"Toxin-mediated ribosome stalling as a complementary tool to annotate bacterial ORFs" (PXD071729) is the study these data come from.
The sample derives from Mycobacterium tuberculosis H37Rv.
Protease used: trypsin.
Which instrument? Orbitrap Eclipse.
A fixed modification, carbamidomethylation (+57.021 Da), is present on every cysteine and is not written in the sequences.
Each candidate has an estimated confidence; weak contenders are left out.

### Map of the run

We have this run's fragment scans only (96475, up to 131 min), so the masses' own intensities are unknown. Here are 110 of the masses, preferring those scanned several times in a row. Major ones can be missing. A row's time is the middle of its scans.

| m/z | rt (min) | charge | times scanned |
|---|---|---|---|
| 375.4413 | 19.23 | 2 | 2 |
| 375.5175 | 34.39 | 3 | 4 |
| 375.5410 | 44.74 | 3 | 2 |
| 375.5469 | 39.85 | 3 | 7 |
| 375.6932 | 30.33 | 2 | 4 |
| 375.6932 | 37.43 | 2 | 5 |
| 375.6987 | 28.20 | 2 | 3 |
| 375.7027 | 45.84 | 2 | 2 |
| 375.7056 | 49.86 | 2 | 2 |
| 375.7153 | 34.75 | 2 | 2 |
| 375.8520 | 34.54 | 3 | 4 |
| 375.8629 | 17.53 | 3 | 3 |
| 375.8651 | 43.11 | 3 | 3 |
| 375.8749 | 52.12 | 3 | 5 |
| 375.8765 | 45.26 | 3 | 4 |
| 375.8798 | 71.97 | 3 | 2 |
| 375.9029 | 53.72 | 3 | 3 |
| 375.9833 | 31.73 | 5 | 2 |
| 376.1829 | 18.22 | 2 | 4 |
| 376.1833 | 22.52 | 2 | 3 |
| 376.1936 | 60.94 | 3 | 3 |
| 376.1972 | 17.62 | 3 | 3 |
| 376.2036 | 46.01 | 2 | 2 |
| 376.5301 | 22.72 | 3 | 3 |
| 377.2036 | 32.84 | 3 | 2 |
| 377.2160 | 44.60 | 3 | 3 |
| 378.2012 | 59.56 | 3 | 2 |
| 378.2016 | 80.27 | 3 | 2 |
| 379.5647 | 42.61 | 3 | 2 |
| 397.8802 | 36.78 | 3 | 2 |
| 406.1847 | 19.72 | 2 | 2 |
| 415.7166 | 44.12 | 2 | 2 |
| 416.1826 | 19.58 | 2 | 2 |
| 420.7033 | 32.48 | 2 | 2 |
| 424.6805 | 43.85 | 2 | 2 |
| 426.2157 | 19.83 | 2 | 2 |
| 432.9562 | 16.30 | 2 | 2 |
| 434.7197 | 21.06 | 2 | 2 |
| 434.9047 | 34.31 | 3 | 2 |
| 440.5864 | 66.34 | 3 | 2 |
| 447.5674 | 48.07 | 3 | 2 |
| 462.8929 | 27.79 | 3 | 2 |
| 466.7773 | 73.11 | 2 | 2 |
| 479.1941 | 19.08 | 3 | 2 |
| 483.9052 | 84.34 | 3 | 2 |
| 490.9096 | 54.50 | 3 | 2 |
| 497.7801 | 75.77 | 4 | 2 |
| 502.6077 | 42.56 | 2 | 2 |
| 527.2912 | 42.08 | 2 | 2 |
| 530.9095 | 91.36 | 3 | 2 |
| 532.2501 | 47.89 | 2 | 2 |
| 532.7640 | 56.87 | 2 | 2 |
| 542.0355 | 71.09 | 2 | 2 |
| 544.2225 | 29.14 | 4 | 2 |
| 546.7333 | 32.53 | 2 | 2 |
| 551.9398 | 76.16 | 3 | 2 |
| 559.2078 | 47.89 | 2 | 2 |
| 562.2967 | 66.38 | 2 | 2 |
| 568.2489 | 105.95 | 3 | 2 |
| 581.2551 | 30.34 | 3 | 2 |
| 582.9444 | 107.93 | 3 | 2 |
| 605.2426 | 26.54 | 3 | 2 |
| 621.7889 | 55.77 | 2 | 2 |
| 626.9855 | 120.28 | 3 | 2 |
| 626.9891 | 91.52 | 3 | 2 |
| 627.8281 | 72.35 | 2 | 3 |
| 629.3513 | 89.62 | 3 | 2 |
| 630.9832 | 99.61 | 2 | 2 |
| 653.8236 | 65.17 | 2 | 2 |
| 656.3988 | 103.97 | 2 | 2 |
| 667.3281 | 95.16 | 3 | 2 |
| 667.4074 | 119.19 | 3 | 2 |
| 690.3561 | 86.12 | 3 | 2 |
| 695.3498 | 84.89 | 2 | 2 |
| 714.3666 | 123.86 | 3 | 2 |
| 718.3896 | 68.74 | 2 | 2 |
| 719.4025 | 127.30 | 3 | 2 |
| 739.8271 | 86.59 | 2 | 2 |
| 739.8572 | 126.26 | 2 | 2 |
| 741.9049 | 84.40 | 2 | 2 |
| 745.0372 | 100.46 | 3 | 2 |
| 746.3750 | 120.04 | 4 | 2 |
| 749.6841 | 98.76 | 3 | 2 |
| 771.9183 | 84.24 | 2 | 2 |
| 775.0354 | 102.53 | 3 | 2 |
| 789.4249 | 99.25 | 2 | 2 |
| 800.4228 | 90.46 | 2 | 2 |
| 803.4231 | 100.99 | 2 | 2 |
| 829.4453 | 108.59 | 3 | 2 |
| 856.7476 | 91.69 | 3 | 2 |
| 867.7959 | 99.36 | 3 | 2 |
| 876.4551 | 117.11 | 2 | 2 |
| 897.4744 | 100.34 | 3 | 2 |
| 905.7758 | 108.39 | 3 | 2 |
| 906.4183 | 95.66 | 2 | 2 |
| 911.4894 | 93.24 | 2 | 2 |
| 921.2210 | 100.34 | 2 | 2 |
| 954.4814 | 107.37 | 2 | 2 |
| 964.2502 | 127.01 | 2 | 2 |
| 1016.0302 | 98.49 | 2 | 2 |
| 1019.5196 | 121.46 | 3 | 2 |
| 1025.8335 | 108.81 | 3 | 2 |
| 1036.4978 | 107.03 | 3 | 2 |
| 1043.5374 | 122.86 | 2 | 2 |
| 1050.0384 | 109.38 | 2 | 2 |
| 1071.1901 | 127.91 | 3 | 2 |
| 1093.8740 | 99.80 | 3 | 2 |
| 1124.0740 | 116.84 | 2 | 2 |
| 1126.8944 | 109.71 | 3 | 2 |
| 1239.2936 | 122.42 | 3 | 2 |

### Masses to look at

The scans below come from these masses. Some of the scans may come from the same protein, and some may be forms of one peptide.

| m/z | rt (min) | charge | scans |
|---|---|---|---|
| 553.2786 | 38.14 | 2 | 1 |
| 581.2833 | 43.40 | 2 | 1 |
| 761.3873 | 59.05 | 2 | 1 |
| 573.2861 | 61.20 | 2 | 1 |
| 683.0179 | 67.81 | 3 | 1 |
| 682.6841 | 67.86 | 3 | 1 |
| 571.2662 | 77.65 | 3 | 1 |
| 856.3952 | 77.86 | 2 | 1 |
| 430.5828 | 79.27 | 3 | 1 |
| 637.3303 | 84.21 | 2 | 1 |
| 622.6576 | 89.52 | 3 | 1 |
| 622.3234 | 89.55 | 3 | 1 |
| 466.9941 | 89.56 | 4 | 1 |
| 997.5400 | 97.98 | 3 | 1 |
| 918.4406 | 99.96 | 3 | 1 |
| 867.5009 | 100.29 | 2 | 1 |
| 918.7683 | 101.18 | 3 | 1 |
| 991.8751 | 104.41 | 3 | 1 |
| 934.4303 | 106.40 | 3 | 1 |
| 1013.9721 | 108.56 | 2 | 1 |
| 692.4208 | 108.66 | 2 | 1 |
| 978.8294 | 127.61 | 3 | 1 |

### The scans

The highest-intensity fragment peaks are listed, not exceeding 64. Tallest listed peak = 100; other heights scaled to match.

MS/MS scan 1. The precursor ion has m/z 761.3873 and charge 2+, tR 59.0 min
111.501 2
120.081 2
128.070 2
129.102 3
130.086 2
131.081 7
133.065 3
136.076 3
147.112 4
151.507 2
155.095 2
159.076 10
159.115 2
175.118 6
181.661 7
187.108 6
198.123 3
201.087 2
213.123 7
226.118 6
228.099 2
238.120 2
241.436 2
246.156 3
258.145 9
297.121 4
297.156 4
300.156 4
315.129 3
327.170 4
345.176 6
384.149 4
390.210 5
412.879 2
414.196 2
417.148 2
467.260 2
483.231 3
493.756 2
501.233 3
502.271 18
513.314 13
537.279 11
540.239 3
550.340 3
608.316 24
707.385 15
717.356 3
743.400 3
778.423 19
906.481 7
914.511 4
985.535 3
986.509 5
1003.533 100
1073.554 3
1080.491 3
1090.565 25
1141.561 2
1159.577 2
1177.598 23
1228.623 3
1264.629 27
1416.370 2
Matched peaks: 175.118 -> y1 +R; 246.156 -> y2 +A; 390.210 -> y4 +SG; 537.279 -> y5 +F; 608.316 -> y6 +A; 707.385 -> y7 +V; 778.423 -> y8 +A; 906.481 -> y9 +Q; 1003.533 -> y10 +P; 502.271 -> y10++; 1090.565 -> y11 +S; 1177.598 -> y12 +S; 1264.629 -> y13 +S; 159.076 -> b2 +SA; 258.145 -> b3 +V; 345.176 -> b4 +S; 986.509 -> y10-NH3; 493.756 -> y10-NH3++; 1159.577 -> y12-H2O; 327.170 -> b4-H2O; 414.196 -> b5-H2O; 501.233 -> b6-H2O; 131.081 -> a2; 159.115 -> int(VS-CO); 187.108 -> int(VS); 198.123 -> int(PQ-CO); 226.118 -> int(PQ); 297.156 -> int(PQA); 467.260 -> int(PQAVA); 120.081 -> imm. F
Candidate sequences: {"SAVSSSPQAVAFSGAR": "secure, 99%"}

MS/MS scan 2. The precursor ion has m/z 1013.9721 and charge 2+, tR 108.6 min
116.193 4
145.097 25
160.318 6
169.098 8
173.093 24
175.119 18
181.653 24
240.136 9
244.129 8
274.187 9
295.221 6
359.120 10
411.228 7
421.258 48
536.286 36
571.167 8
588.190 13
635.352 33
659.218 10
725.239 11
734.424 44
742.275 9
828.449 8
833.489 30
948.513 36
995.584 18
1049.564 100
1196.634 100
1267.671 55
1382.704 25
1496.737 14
Matched peaks: 175.119 -> y1 +R; 274.187 -> y2 +V; 421.258 -> y3 +F; 536.286 -> y4 +D; 635.352 -> y5 +V; 734.424 -> y6 +V; 833.489 -> y7 +V; 948.513 -> y8 +D; 1049.564 -> y9 +T; 1196.634 -> y10 +F; 1267.671 -> y11 +A; 1382.704 -> y12 +D; 1496.737 -> y13 +N; 173.093 -> b2 +TA; 244.129 -> b3 +A; 145.097 -> a2; 359.120 -> int(AGDD)
Candidate sequences: {"TAAGDDNDAFTDVVVDFVR": "secure, 99%"}

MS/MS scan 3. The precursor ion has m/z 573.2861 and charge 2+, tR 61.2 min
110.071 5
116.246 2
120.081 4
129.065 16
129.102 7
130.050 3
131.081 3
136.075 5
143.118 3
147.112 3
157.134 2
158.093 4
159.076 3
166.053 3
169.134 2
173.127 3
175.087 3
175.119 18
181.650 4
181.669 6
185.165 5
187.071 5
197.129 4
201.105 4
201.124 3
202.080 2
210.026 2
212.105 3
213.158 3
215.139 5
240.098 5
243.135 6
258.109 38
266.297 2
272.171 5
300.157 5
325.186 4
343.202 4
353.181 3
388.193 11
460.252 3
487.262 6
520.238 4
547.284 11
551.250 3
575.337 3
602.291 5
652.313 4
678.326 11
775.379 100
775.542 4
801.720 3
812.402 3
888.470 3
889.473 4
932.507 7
Matched peaks: 175.119 -> y1 +R; 460.252 -> y4 +AVD; 547.284 -> y5 +S; 678.326 -> y6 +M; 775.379 -> y7 +P; 388.193 -> y7++; 888.470 -> y8 +L; 129.065 -> b2 +AG; 258.109 -> b3 +E; 158.093 -> y1-NH3; 240.098 -> b3-H2O; 353.181 -> b4-H2O; 131.081 -> int(SA-CO); 159.076 -> int(SA); 187.071 -> int(GE); 215.139 -> int(EL-CO); 243.135 -> int(EL); 300.157 -> int(GEL)
Candidate sequences: {"AGELPMSAVDR": "secure, 99%"}

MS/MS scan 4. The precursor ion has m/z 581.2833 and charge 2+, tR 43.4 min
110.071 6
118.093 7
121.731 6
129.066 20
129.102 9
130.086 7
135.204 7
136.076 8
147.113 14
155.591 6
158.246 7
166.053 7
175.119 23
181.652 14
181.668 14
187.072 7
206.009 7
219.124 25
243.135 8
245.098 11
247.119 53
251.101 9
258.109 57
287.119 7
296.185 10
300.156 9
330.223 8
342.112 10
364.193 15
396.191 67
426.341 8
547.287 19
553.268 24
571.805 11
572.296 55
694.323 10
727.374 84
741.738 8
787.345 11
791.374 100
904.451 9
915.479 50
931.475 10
Compared with scan 3, this peptide measures about 15.99 Da heavier. Recurring here: that scan's b2, b3, y1 and y5. Shifted by that mass, divided by the ion's charge: scan 3's y6 to 694.323, y7 to 791.374, y7++ to 396.191, y8 to 904.451.
Matched peaks: 175.119 -> y1 +R; 547.287 -> y5; 694.323 -> y6 +M(ox); 791.374 -> y7 +P; 396.191 -> y7++; 904.451 -> y8 +L; 129.066 -> b2 +AG; 258.109 -> b3 +E; 727.374 -> y7-CH4SO; 364.193 -> y7-CH4SO++; 300.156 -> int(GEL)
Candidate sequences: {"AGELPM(ox)SAVDR": "secure, 99%"}

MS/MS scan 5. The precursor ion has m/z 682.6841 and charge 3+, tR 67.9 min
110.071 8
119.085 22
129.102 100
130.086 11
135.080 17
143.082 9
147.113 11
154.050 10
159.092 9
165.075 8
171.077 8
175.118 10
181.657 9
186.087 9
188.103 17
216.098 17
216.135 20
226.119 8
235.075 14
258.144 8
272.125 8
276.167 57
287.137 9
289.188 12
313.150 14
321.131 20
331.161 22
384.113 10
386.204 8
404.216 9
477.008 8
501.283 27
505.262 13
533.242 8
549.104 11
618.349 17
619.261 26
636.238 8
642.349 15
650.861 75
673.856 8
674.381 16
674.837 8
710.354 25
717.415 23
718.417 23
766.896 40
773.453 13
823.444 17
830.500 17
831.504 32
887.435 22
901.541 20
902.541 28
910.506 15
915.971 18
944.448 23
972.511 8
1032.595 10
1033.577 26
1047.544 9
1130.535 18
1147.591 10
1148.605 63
Matched peaks: 175.118 -> y1 +R; 276.167 -> y2 +T; 674.381 -> y6; 773.453 -> y7 +V; 910.506 -> y8 +H; 674.837 -> y12++; 710.354 -> y13++ +A; 766.896 -> y14++ +L; 823.444 -> y15++ +I; 915.971 -> y17++ +GQ; 216.098 -> b2 +NT; 188.103 -> a2; 287.137 -> int(TGQ); 110.071 -> imm. H
Candidate sequences: {"NTGQILADEGHHVVALDTR": "secure, 99%"}

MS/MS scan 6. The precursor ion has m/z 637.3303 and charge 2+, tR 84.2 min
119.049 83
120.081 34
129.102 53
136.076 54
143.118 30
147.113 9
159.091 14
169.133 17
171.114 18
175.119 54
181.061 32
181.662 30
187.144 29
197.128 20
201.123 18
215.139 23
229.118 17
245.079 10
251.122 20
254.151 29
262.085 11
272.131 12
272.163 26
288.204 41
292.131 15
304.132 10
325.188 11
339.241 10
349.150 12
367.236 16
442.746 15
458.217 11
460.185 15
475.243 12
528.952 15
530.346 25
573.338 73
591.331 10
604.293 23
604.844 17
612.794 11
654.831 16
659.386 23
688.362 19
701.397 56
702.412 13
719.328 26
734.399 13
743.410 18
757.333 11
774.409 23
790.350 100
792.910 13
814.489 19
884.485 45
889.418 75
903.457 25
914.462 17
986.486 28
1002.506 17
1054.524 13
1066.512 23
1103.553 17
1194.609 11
Matched peaks: 175.119 -> y1 +R; 475.243 -> y3 +WN; 604.293 -> y4 +E; 790.350 -> y6 +AD; 889.418 -> y7 +V; 1002.506 -> y8 +L; 1103.553 -> y9 +T; 171.114 -> b2 +GI; 272.163 -> b3 +T; 458.217 -> y3-NH3; 254.151 -> b3-H2O; 367.236 -> b4-H2O; 143.118 -> a2; 159.091 -> imm. W
Candidate sequences: {"GITLVADEWNR": "secure, 99%"}

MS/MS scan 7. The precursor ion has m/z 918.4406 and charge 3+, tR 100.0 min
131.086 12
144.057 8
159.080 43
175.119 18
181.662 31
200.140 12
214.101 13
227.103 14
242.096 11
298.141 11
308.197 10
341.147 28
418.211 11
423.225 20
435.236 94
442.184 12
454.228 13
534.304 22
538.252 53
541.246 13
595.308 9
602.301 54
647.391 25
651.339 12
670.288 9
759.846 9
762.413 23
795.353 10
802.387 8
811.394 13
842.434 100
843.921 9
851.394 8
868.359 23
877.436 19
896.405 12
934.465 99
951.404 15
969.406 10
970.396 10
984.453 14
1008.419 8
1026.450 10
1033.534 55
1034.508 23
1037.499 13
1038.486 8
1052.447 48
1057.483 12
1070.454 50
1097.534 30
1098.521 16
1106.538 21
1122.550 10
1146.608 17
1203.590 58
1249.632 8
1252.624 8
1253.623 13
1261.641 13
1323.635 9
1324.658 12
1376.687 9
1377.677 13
Matched peaks: 175.119 -> y1 +R; 435.236 -> y3 +PY; 534.304 -> y4 +V; 647.391 -> y5 +L; 762.413 -> y6 +D; 877.436 -> y7 +D; 934.465 -> y8 +G; 1033.534 -> y9 +V; 1146.608 -> y10 +L; 1261.641 -> y11 +D; 1376.687 -> y12 +D; 842.434 -> y15++ +PPL; 868.359 -> b10; 969.406 -> b11 +T; 1070.454 -> b12 +T; 418.211 -> y3-NH3; 951.404 -> b11-H2O; 1052.447 -> b12-H2O; 795.353 -> b17-H2O++; 308.197 -> int(PPL); 423.225 -> int(PPLD); 538.252 -> int(PPLDD); 651.339 -> int(PPLDDL)
Candidate sequences: {"GSGDSHNGGVTTPPLDDLVGDDLVPYR": "secure, 99%"}

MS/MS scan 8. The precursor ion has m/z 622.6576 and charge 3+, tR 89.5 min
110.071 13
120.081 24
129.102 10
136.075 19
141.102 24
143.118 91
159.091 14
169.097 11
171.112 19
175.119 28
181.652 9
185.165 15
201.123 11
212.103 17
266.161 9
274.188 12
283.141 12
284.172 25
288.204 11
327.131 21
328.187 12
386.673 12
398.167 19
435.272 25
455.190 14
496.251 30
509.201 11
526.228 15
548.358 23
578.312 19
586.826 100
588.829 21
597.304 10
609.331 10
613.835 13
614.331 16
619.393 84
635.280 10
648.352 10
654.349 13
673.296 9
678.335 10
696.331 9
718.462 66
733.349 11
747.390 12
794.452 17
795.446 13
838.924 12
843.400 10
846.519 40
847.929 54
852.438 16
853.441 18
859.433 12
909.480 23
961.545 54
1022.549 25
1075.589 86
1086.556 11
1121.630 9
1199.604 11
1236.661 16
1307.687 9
Matched peaks: 284.172 -> y2 +HK; 496.251 -> y4 +PD; 609.331 -> y5 +L; 794.452 -> y7 +GK; 909.480 -> y8 +D; 1121.630 -> y10 +VL; 1236.661 -> y11 +D; 1307.687 -> y12 +A; 654.349 -> y12++; 747.390 -> y13++ +W; 847.929 -> y16++ +GGS; 171.112 -> b2 +AV; 843.400 -> b9; 129.102 -> y1-H2O; 266.161 -> y2-H2O; 838.924 -> y16-H2O++; 143.118 -> a2; 328.187 -> int(DVL); 110.071 -> imm. H; 159.091 -> imm. W
Candidate sequences: {"AVGGSWADVLDGKLPDHK at M+1": "secure, 99%"}

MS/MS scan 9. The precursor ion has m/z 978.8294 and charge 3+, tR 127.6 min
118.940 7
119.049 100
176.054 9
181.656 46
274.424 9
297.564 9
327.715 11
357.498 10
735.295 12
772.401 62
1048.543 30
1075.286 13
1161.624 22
Matched peaks: 772.401 -> y7; 1048.543 -> y9 +YL; 1161.624 -> y10 +I; 735.295 -> b8
Candidate sequences: {"DSGFDAAAPSAWIAEGLLIYLPATAQER at M+1": "uncertain, 60%", "something unlisted": "uncertain, 40%"}

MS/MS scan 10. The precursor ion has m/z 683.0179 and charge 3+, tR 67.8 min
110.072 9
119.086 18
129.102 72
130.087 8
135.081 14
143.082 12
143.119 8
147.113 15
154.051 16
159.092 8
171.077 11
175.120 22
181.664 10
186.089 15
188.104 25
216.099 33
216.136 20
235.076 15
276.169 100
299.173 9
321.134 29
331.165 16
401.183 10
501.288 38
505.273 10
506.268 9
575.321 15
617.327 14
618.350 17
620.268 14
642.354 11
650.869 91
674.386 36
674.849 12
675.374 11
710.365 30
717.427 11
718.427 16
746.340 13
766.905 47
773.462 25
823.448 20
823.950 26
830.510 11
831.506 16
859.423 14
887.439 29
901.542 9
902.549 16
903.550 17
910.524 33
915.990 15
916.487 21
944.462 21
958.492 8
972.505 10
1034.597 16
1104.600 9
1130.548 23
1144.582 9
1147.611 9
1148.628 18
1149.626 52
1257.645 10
Matched peaks: 175.120 -> y1 +R; 276.169 -> y2 +T; 575.321 -> y5 +ALD; 674.386 -> y6 +V; 773.462 -> y7 +V; 910.524 -> y8 +H; 1104.600 -> y10 +GH; 617.327 -> y11++ +E; 674.849 -> y12++ +D; 710.365 -> y13++ +A; 766.905 -> y14++ +L; 823.448 -> y15++ +I; 915.990 -> y17++ +GQ; 216.099 -> b2 +NT; 401.183 -> b4 +GQ; 188.104 -> a2; 299.173 -> int(GQI); 110.072 -> imm. H; 823.950 -> y15++ isotope; 916.487 -> y17++ isotope
Candidate sequences: {"NTGQILADEGHHVVALDTR at M+1": "secure, 99%"}

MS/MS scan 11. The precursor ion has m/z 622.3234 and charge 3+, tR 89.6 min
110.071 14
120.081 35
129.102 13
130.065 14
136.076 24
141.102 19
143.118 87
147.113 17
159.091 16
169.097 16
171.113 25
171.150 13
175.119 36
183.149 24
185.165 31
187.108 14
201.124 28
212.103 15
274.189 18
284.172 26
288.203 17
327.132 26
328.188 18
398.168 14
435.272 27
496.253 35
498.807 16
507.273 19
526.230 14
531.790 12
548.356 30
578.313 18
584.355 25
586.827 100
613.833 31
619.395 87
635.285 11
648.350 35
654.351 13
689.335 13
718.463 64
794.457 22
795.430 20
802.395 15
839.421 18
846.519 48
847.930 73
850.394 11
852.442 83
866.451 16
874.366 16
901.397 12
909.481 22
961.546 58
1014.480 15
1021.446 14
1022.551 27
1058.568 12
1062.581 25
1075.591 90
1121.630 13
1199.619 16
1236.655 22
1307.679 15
Matched peaks: 147.113 -> y1 +K; 284.172 -> y2 +H; 496.253 -> y4 +PD; 794.457 -> y7 +GKL; 909.481 -> y8 +D; 1022.551 -> y9 +L; 1121.630 -> y10 +V; 1236.655 -> y11 +D; 1307.679 -> y12 +A; 654.351 -> y12++; 847.930 -> y16++; 171.113 -> b2 +AV; 129.102 -> y1-H2O; 839.421 -> y16-NH3++; 143.118 -> a2; 328.188 -> int(DVL); 110.071 -> imm. H; 159.091 -> imm. W
Candidate sequences: {"AVGGSWADVLDGKLPDHK": "secure, 99%"}
Likely interfering peptide: APNDQVALFLR (2+), giving 169.097 -> b2; 175.119 -> y1; 288.203 -> y2; 398.168 -> b4; 435.272 -> y3; 526.230 -> b5; 548.356 -> y4; 619.395 -> y5; 718.463 -> y6; 846.519 -> y7; 961.546 -> y8; 1075.591 -> y9

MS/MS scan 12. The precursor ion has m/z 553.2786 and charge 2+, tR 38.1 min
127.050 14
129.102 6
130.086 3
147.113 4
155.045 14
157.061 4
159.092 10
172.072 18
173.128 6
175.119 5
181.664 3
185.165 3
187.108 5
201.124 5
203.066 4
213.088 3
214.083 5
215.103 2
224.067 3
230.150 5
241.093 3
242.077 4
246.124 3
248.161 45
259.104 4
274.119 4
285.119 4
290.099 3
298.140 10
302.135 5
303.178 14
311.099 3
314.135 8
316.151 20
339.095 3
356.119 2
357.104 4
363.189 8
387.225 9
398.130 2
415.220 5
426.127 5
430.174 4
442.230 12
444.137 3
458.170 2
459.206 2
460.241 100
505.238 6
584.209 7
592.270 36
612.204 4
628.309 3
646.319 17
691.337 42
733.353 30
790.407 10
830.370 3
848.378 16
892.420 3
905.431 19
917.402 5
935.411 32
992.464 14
Matched peaks: 175.119 -> y1 +R; 303.178 -> y3 +GA; 505.238 -> y5 +SD; 592.270 -> y6 +S; 691.337 -> y7 +V; 790.407 -> y8 +V; 905.431 -> y9 +D; 992.464 -> y10 +S; 201.124 -> b2 +LS; 316.151 -> b3 +D; 415.220 -> b4 +V; 298.140 -> b3-H2O; 173.128 -> a2; 387.225 -> a4; 290.099 -> int(SSD); 302.135 -> int(SDV)
Candidate sequences: {"LSDVVSSDGAR": "secure, 99%"}
Likely interfering peptide: GNSDSWPDTK (2+), giving 147.113 -> y1; 172.072 -> b2; 248.161 -> y2; 259.104 -> b3; 363.189 -> y3; 460.241 -> y4; 646.319 -> y5; 733.353 -> y6; 848.378 -> y7; 935.411 -> y8

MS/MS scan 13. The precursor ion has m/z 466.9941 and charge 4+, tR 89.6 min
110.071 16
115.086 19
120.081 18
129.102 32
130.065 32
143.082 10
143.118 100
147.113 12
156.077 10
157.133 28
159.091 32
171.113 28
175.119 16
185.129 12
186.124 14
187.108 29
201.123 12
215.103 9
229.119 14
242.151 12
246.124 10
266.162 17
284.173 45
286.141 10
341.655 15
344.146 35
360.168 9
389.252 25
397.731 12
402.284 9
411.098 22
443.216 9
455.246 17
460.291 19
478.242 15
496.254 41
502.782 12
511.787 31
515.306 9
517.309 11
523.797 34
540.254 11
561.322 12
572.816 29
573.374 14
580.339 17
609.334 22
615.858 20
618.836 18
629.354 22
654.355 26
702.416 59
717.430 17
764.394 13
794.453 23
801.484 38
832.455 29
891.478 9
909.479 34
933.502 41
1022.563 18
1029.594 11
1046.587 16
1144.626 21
The same neutral mass as scan 11, in a different charge state and at about the same time. Shared peaks include scan 11's b2, y1, y2, y4, y7, y8, y9 and y12++.
Matched peaks: 147.113 -> y1 +K; 284.173 -> y2 +H; 496.254 -> y4 +PD; 609.334 -> y5 +L; 794.453 -> y7 +GK; 397.731 -> y7++; 909.479 -> y8 +D; 455.246 -> y8++; 1022.563 -> y9 +L; 511.787 -> y9++; 561.322 -> y10++ +V; 618.836 -> y11++ +D; 654.355 -> y12++ +A; 171.113 -> b2 +AV; 129.102 -> y1-H2O; 266.162 -> y2-H2O; 478.242 -> y4-H2O; 891.478 -> y8-H2O; 502.782 -> y9-H2O++; 540.254 -> b6-H2O; 143.118 -> a2; 286.141 -> int(ADV); 443.216 -> int(DVLD); 110.071 -> imm. H; 159.091 -> imm. W
Candidate sequences: {"AVGGSWADVLDGKLPDHK": "secure, 99%"}
Likely interfering peptide: AAIDDLVELAGGKK (3+), giving 143.082 -> b2; 389.252 -> y4; 460.291 -> y5; 573.374 -> y6; 702.416 -> y7; 801.484 -> y8; 1029.594 -> y10; 1144.626 -> y11

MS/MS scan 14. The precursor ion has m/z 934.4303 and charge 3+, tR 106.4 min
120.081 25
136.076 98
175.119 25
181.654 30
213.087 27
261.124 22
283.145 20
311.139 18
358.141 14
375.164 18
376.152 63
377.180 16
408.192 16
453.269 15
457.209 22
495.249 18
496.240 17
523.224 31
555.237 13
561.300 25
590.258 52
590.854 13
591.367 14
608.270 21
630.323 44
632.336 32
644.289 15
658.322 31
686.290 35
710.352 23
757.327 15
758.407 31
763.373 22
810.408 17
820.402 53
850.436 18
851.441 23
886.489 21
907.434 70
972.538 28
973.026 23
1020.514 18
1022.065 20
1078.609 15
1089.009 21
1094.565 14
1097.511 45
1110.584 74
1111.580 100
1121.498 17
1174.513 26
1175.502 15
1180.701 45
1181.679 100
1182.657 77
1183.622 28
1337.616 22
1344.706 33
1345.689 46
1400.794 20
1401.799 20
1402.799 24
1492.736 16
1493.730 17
Matched peaks: 175.119 -> y1 +R; 377.180 -> y3 +SD; 561.300 -> y5 +AI; 632.336 -> y6 +A; 763.373 -> y7 +M; 820.402 -> y8 +G; 907.434 -> y9 +S; 1020.514 -> y10 +L; 1337.616 -> y13 +SDD; 1097.511 -> y21++; 608.270 -> b7; 1121.498 -> b12; 1089.009 -> y21-NH3++; 590.258 -> b7-H2O; 457.209 -> int(PPFD); 120.081 -> imm. F; 136.076 -> imm. Y
Candidate sequences: {"TGTGYGAPPFDGPVFSDDLSGMAAISDR": "probable, 90%"}
Likely interfering peptide: AGLTDDALVTAAAEVGYPVLIKPSAGGGGK (3+), giving 630.323 -> y8; 644.289 -> b7; 1180.701 -> y13; 1400.794 -> y15

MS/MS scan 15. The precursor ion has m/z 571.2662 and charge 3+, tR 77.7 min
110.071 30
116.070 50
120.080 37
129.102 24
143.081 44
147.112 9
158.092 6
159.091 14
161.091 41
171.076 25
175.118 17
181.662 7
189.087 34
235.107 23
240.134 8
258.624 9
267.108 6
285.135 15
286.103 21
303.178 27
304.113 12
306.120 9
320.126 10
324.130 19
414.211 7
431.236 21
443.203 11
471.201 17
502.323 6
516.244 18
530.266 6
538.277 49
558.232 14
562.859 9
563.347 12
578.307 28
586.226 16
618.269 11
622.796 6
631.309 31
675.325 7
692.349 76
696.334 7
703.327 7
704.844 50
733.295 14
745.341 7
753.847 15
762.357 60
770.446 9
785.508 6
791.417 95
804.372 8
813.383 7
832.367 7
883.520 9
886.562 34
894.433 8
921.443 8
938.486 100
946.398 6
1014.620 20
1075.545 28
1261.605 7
Matched peaks: 175.118 -> y1 +R; 303.178 -> y3 +GA; 431.236 -> y4 +Q; 578.307 -> y5 +F; 692.349 -> y6 +N; 791.417 -> y7 +V; 938.486 -> y8 +F; 1075.545 -> y9 +H; 538.277 -> y9++; 1261.605 -> y11 +GE; 631.309 -> y11++; 704.844 -> y12++ +F; 762.357 -> y13++ +D; 189.087 -> b2 +ST; 304.113 -> b3 +D; 158.092 -> y1-NH3; 414.211 -> y4-NH3; 675.325 -> y6-NH3; 622.796 -> y11-NH3++; 696.334 -> y12-NH3++; 753.847 -> y13-NH3++; 804.372 -> y14-NH3++; 171.076 -> b2-H2O; 286.103 -> b3-H2O; 161.091 -> a2; 267.108 -> int(EH); 285.135 -> int(HF); 306.120 -> int(GEH-H2O); 320.126 -> int(DFG); 324.130 -> int(GEH); 471.201 -> int(FGEH); 110.071 -> imm. H; 120.080 -> imm. F
Candidate sequences: {"STDFGEHFVNFQGAR": "secure, 99%"}

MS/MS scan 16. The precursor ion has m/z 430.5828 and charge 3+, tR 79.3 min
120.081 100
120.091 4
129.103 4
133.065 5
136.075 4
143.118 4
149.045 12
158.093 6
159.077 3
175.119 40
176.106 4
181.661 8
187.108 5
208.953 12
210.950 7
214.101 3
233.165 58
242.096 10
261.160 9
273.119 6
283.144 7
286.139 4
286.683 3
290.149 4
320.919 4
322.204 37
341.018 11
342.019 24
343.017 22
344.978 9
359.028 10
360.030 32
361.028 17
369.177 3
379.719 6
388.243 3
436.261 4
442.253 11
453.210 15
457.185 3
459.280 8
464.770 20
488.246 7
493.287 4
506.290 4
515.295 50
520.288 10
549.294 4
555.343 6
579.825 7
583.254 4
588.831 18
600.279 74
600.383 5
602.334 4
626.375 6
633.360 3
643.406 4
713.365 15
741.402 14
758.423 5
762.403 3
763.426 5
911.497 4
Matched peaks: 175.119 -> y1 +R; 388.243 -> y3 +GR; 459.280 -> y4 +A; 286.683 -> y5++ +L; 643.406 -> y6 +A; 322.204 -> y6++; 758.423 -> y7 +D; 379.719 -> y7++; 436.261 -> y8++ +I; 464.770 -> y9++ +G; 515.295 -> y10++ +T; 588.831 -> y11++ +F; 261.160 -> b2 +LF; 158.093 -> y1-NH3; 442.253 -> y4-NH3; 555.343 -> y5-NH3; 626.375 -> y6-NH3; 741.402 -> y7-NH3; 911.497 -> y9-NH3; 506.290 -> y10-H2O++; 579.825 -> y11-H2O++; 233.165 -> a2; 159.077 -> int(TG); 286.139 -> int(GID); 120.081 -> imm. F
Candidate sequences: {"LFTGIDALAGRR": "secure, 99%"}

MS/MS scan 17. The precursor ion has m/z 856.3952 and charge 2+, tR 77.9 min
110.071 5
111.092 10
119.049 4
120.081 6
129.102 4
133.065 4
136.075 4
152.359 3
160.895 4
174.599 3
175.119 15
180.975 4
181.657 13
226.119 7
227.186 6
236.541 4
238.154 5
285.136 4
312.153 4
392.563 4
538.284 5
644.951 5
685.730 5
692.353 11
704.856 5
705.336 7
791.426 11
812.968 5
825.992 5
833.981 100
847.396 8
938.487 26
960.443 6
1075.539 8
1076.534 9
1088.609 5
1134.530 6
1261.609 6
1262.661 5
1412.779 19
Same neutral mass as scan 15, in a different charge state and at about the same time. The peaks in common include that scan's y1, y6, y7, y8, y9, y9++ and y11.
Matched peaks: 175.119 -> y1 +R; 692.353 -> y6; 791.426 -> y7 +V; 938.487 -> y8 +F; 1075.539 -> y9 +H; 538.284 -> y9++; 1261.609 -> y11 +GE; 847.396 -> precursor-H2O++; 110.071 -> imm. H; 120.081 -> imm. F; 1076.534 -> y9 isotope
Candidate sequences: {"STDFGEHFVNFQGAR": "probable, 90%"}

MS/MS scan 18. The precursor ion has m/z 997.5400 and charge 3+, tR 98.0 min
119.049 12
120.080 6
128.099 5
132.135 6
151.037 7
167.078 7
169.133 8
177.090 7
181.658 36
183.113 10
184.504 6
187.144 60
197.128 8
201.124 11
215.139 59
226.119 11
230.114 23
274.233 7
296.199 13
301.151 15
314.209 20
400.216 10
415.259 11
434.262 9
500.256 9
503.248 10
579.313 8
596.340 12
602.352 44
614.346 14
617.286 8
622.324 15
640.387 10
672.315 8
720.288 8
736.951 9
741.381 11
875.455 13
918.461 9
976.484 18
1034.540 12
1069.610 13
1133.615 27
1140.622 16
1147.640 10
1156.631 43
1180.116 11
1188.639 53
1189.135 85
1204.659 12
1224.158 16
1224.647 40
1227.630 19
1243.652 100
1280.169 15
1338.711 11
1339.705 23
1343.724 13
Matched peaks: 434.262 -> y4; 602.352 -> y6 +PA; 875.455 -> y9 +GSE; 976.484 -> y10 +T; 1243.652 -> y13 +PGL; 622.324 -> y13++; 1188.639 -> y24++; 1224.158 -> y25++ +A; 1338.711 -> y27++ +TQ; 215.139 -> b2 +TL; 314.209 -> b3 +V; 415.259 -> b4 +T; 614.346 -> b6 +QA; 1156.631 -> y24-CH4SO++; 1180.116 -> y24-NH3++; 197.128 -> b2-H2O; 296.199 -> b3-H2O; 596.340 -> b6-H2O; 187.144 -> a2; 183.113 -> int(VT-H2O); 201.124 -> int(VT); 230.114 -> int(TQ); 301.151 -> int(TQA); 500.256 -> int(PVGVM(ox)); 1189.135 -> y24++ isotope
Candidate sequences: {"TLVTQAPVGVM(ox)VGHLQVPGLTGSEPASLSK at M+1": "probable, 90%"}

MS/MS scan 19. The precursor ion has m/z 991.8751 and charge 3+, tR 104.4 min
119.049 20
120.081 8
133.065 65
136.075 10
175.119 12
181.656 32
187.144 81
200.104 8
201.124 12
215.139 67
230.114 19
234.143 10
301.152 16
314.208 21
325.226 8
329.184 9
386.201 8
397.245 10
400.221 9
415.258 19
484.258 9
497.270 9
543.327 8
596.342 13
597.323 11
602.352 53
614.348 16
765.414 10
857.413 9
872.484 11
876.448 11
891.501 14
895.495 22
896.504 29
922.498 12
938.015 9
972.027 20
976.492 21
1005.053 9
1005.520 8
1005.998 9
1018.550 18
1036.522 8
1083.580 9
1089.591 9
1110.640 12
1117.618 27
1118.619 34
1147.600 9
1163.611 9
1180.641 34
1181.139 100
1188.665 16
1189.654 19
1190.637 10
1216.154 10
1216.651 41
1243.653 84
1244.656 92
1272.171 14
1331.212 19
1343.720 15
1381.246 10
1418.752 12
Matched peaks: 234.143 -> y2 +SK; 602.352 -> y6; 976.492 -> y10; 1089.591 -> y11 +L; 1243.653 -> y13 +PG; 1180.641 -> y24++; 1216.154 -> y25++ +A; 215.139 -> b2 +TL; 314.208 -> b3 +V; 415.258 -> b4 +T; 614.348 -> b6 +QA; 397.245 -> b4-H2O; 596.342 -> b6-H2O; 597.323 -> b6-NH3; 187.144 -> a2; 301.152 -> int(TQA); 329.184 -> int(VTQ); 400.221 -> int(VTQA); 484.258 -> int(PVGVM); 1244.656 -> y13 isotope
Candidate sequences: {"TLVTQAPVGVMVGHLQVPGLTGSEPASLSK": "probable, 90%"}

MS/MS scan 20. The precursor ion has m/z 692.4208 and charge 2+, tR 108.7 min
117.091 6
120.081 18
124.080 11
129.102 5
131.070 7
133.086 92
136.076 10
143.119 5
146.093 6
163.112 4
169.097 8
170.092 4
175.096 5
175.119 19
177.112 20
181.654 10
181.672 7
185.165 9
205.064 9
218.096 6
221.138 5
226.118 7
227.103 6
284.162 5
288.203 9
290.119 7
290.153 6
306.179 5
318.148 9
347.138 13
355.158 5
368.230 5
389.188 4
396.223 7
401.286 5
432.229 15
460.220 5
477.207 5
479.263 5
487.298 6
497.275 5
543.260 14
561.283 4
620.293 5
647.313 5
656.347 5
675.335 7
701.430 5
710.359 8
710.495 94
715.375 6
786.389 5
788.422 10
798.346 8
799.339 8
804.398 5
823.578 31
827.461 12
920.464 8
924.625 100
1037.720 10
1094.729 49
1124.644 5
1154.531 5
Matched peaks: 175.119 -> y1 +R; 288.203 -> y2 +I; 401.286 -> y3 +L; 710.495 -> y6 +PVL; 823.578 -> y7 +I; 924.625 -> y8 +T; 1037.720 -> y9 +L; 1094.729 -> y10 +G; 290.119 -> b3 +AAM(ox); 347.138 -> b4 +G; 460.220 -> b5 +L; 226.118 -> b3-CH4SO; 396.223 -> b5-CH4SO; 497.275 -> b6-CH4SO; 543.260 -> b6-H2O; 656.347 -> b7-H2O; 432.229 -> a5; 205.064 -> int(M(ox)G); 318.148 -> int(M(ox)GL); 389.188 -> int(AM(ox)GL)
Candidate sequences: {"AAM(ox)GLTIPVLLIR": "secure, 99%"}

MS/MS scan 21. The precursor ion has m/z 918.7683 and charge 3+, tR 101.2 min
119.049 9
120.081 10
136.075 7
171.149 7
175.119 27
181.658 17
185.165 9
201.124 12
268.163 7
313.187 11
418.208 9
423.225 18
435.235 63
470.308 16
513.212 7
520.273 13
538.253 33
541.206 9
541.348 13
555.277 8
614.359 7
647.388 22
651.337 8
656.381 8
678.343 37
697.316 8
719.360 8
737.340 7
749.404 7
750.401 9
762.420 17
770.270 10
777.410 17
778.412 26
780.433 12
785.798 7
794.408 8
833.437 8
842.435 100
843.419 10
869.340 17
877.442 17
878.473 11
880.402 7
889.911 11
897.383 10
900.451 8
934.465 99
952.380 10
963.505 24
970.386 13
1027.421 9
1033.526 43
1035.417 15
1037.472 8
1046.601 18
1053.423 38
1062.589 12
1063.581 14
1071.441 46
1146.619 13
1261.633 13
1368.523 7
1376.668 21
Relative to scan 7, the neutral mass is about 0.98 Da heavier. Recurring here: that scan's y6, y7, y8, y9, y10, y11, y12 and y15++. Shifted by that mass: scan 7's b10 to 869.340, b11 to 970.386, b12 to 1071.441.
Matched peaks: 175.119 -> y1 +R; 435.235 -> y3 +PY; 647.388 -> y5 +LV; 762.420 -> y6 +D; 877.442 -> y7 +D; 934.465 -> y8 +G; 1033.526 -> y9 +V; 1146.619 -> y10 +L; 1261.633 -> y11 +D; 1376.668 -> y12 +D; 842.435 -> y15++ +PPL; 541.206 -> b6; 770.270 -> b9 +N(deam)GG; 869.340 -> b10 +V; 970.386 -> b11 +T; 1071.441 -> b12 +T; 418.208 -> y3-NH3; 833.437 -> y15-H2O++; 952.380 -> b11-H2O; 1053.423 -> b12-H2O; 201.124 -> int(VT); 423.225 -> int(PPLD); 538.253 -> int(PPLDD); 651.337 -> int(PPLDDL); 136.075 -> imm. Y
Candidate sequences: {"GSGDSHN(deam)GGVTTPPLDDLVGDDLVPYR": "probable, 90%"}

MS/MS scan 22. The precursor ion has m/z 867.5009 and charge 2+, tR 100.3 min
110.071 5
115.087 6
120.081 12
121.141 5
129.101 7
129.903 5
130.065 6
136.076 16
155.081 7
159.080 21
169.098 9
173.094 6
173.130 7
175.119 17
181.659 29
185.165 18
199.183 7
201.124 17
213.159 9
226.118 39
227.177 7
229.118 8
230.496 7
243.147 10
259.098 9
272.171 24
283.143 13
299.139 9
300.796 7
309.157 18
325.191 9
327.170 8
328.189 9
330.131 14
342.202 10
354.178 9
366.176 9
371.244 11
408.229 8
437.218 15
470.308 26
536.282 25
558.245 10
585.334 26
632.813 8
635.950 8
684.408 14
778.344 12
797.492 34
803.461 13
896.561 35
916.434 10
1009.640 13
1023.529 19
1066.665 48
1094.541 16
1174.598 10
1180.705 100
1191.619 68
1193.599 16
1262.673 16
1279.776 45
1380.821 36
Matched peaks: 175.119 -> y1 +R; 272.171 -> y2 +P; 371.244 -> y3 +V; 470.308 -> y4 +V; 585.334 -> y5 +D; 684.408 -> y6 +V; 797.492 -> y7 +L; 896.561 -> y8 +V; 1009.640 -> y9 +L; 1066.665 -> y10 +G; 1180.705 -> y11 +N; 1279.776 -> y12 +V; 1380.821 -> y13 +T; 803.461 -> y15++ +PQ; 226.118 -> b3 +AGP; 354.178 -> b4 +Q; 437.218 -> b5-H2O; 536.282 -> b6-H2O; 155.081 -> int(GP); 173.130 -> int(TV-CO); 185.165 -> int(LV-CO); 201.124 -> int(TV); 213.159 -> int(LV); 283.143 -> int(GPQ); 328.189 -> int(LVD)
Candidate sequences: {"AGPQTVNGLVLVDVVPR": "secure, 99%"}

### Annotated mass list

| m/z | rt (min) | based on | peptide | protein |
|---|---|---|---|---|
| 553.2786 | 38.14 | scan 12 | LSDVVSSDGAR | bpoB |
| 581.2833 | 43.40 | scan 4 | AGELPM(ox)SAVDR | lpqI |
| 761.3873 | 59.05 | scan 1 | SAVSSSPQAVAFSGAR | bpoB |
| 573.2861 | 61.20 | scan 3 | AGELPMSAVDR | lpqI |
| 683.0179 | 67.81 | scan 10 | NTGQILADEGHHVVALDTR at M+1 | bpoB |
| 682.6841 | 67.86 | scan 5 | NTGQILADEGHHVVALDTR | bpoB |
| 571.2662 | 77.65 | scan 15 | STDFGEHFVNFQGAR | Rv0281 |
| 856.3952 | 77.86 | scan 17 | STDFGEHFVNFQGAR | Rv0281 |
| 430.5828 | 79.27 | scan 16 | LFTGIDALAGRR | Rv0281 |
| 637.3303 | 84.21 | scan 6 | GITLVADEWNR | bpoB |
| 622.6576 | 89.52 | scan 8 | AVGGSWADVLDGKLPDHK at M+1 | Rv0281 |
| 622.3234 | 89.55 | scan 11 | AVGGSWADVLDGKLPDHK | Rv0281 |
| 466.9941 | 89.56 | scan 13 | AVGGSWADVLDGKLPDHK | Rv0281 |
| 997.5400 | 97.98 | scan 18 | TLVTQAPVGVM(ox)VGHLQVPGLTGSEPASLSK at M+1 | lpqI |
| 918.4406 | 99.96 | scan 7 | GSGDSHNGGVTTPPLDDLVGDDLVPYR | lpqI |
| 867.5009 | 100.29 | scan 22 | AGPQTVNGLVLVDVVPR | bpoB |
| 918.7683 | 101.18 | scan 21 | GSGDSHN(deam)GGVTTPPLDDLVGDDLVPYR | lpqI |
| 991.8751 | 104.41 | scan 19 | TLVTQAPVGVMVGHLQVPGLTGSEPASLSK | lpqI |
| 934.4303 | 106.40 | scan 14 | TGTGYGAPPFDGPVFSDDLSGMAAISDR | lpqI |
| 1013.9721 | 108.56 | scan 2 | TAAGDDNDAFTDVVVDFVR | bpoB |
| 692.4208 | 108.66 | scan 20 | AAM(ox)GLTIPVLLIR | bpoB |
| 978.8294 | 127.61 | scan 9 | DSGFDAAAPSAWIAEGLLIYLPATAQER at M+1 (uncertain) | Rv0281, if the peptide is right |

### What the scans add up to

- Scans 1, 2, 5, 6, 10, 12, 20 and 22: 7 peptides of Possible peroxidase BpoB (Non-haem peroxidase) (bpoB, O06575). These scans cover residues 16-42, 67-85, 137-153, 236-248, 251-261 and 281-299 of its 302 residues.
- Scans 3, 4, 7, 14, 18, 19 and 21: 4 peptides of Beta-hexosaminidase LpqI (lpqI, L7N6B0). These scans cover residues 231-287, 295-322 and 361-371 of its 388 residues.
- Scans 8, 11, 13, 15, 16 and 17: 3 peptides of Putative S-adenosyl-L-methionine-dependent methyltransferase Rv0281 (Rv0281, P9WFI9). These scans cover residues 47-64, 67-81 and 194-205 of its 302 residues. Scan 9 may belong here too.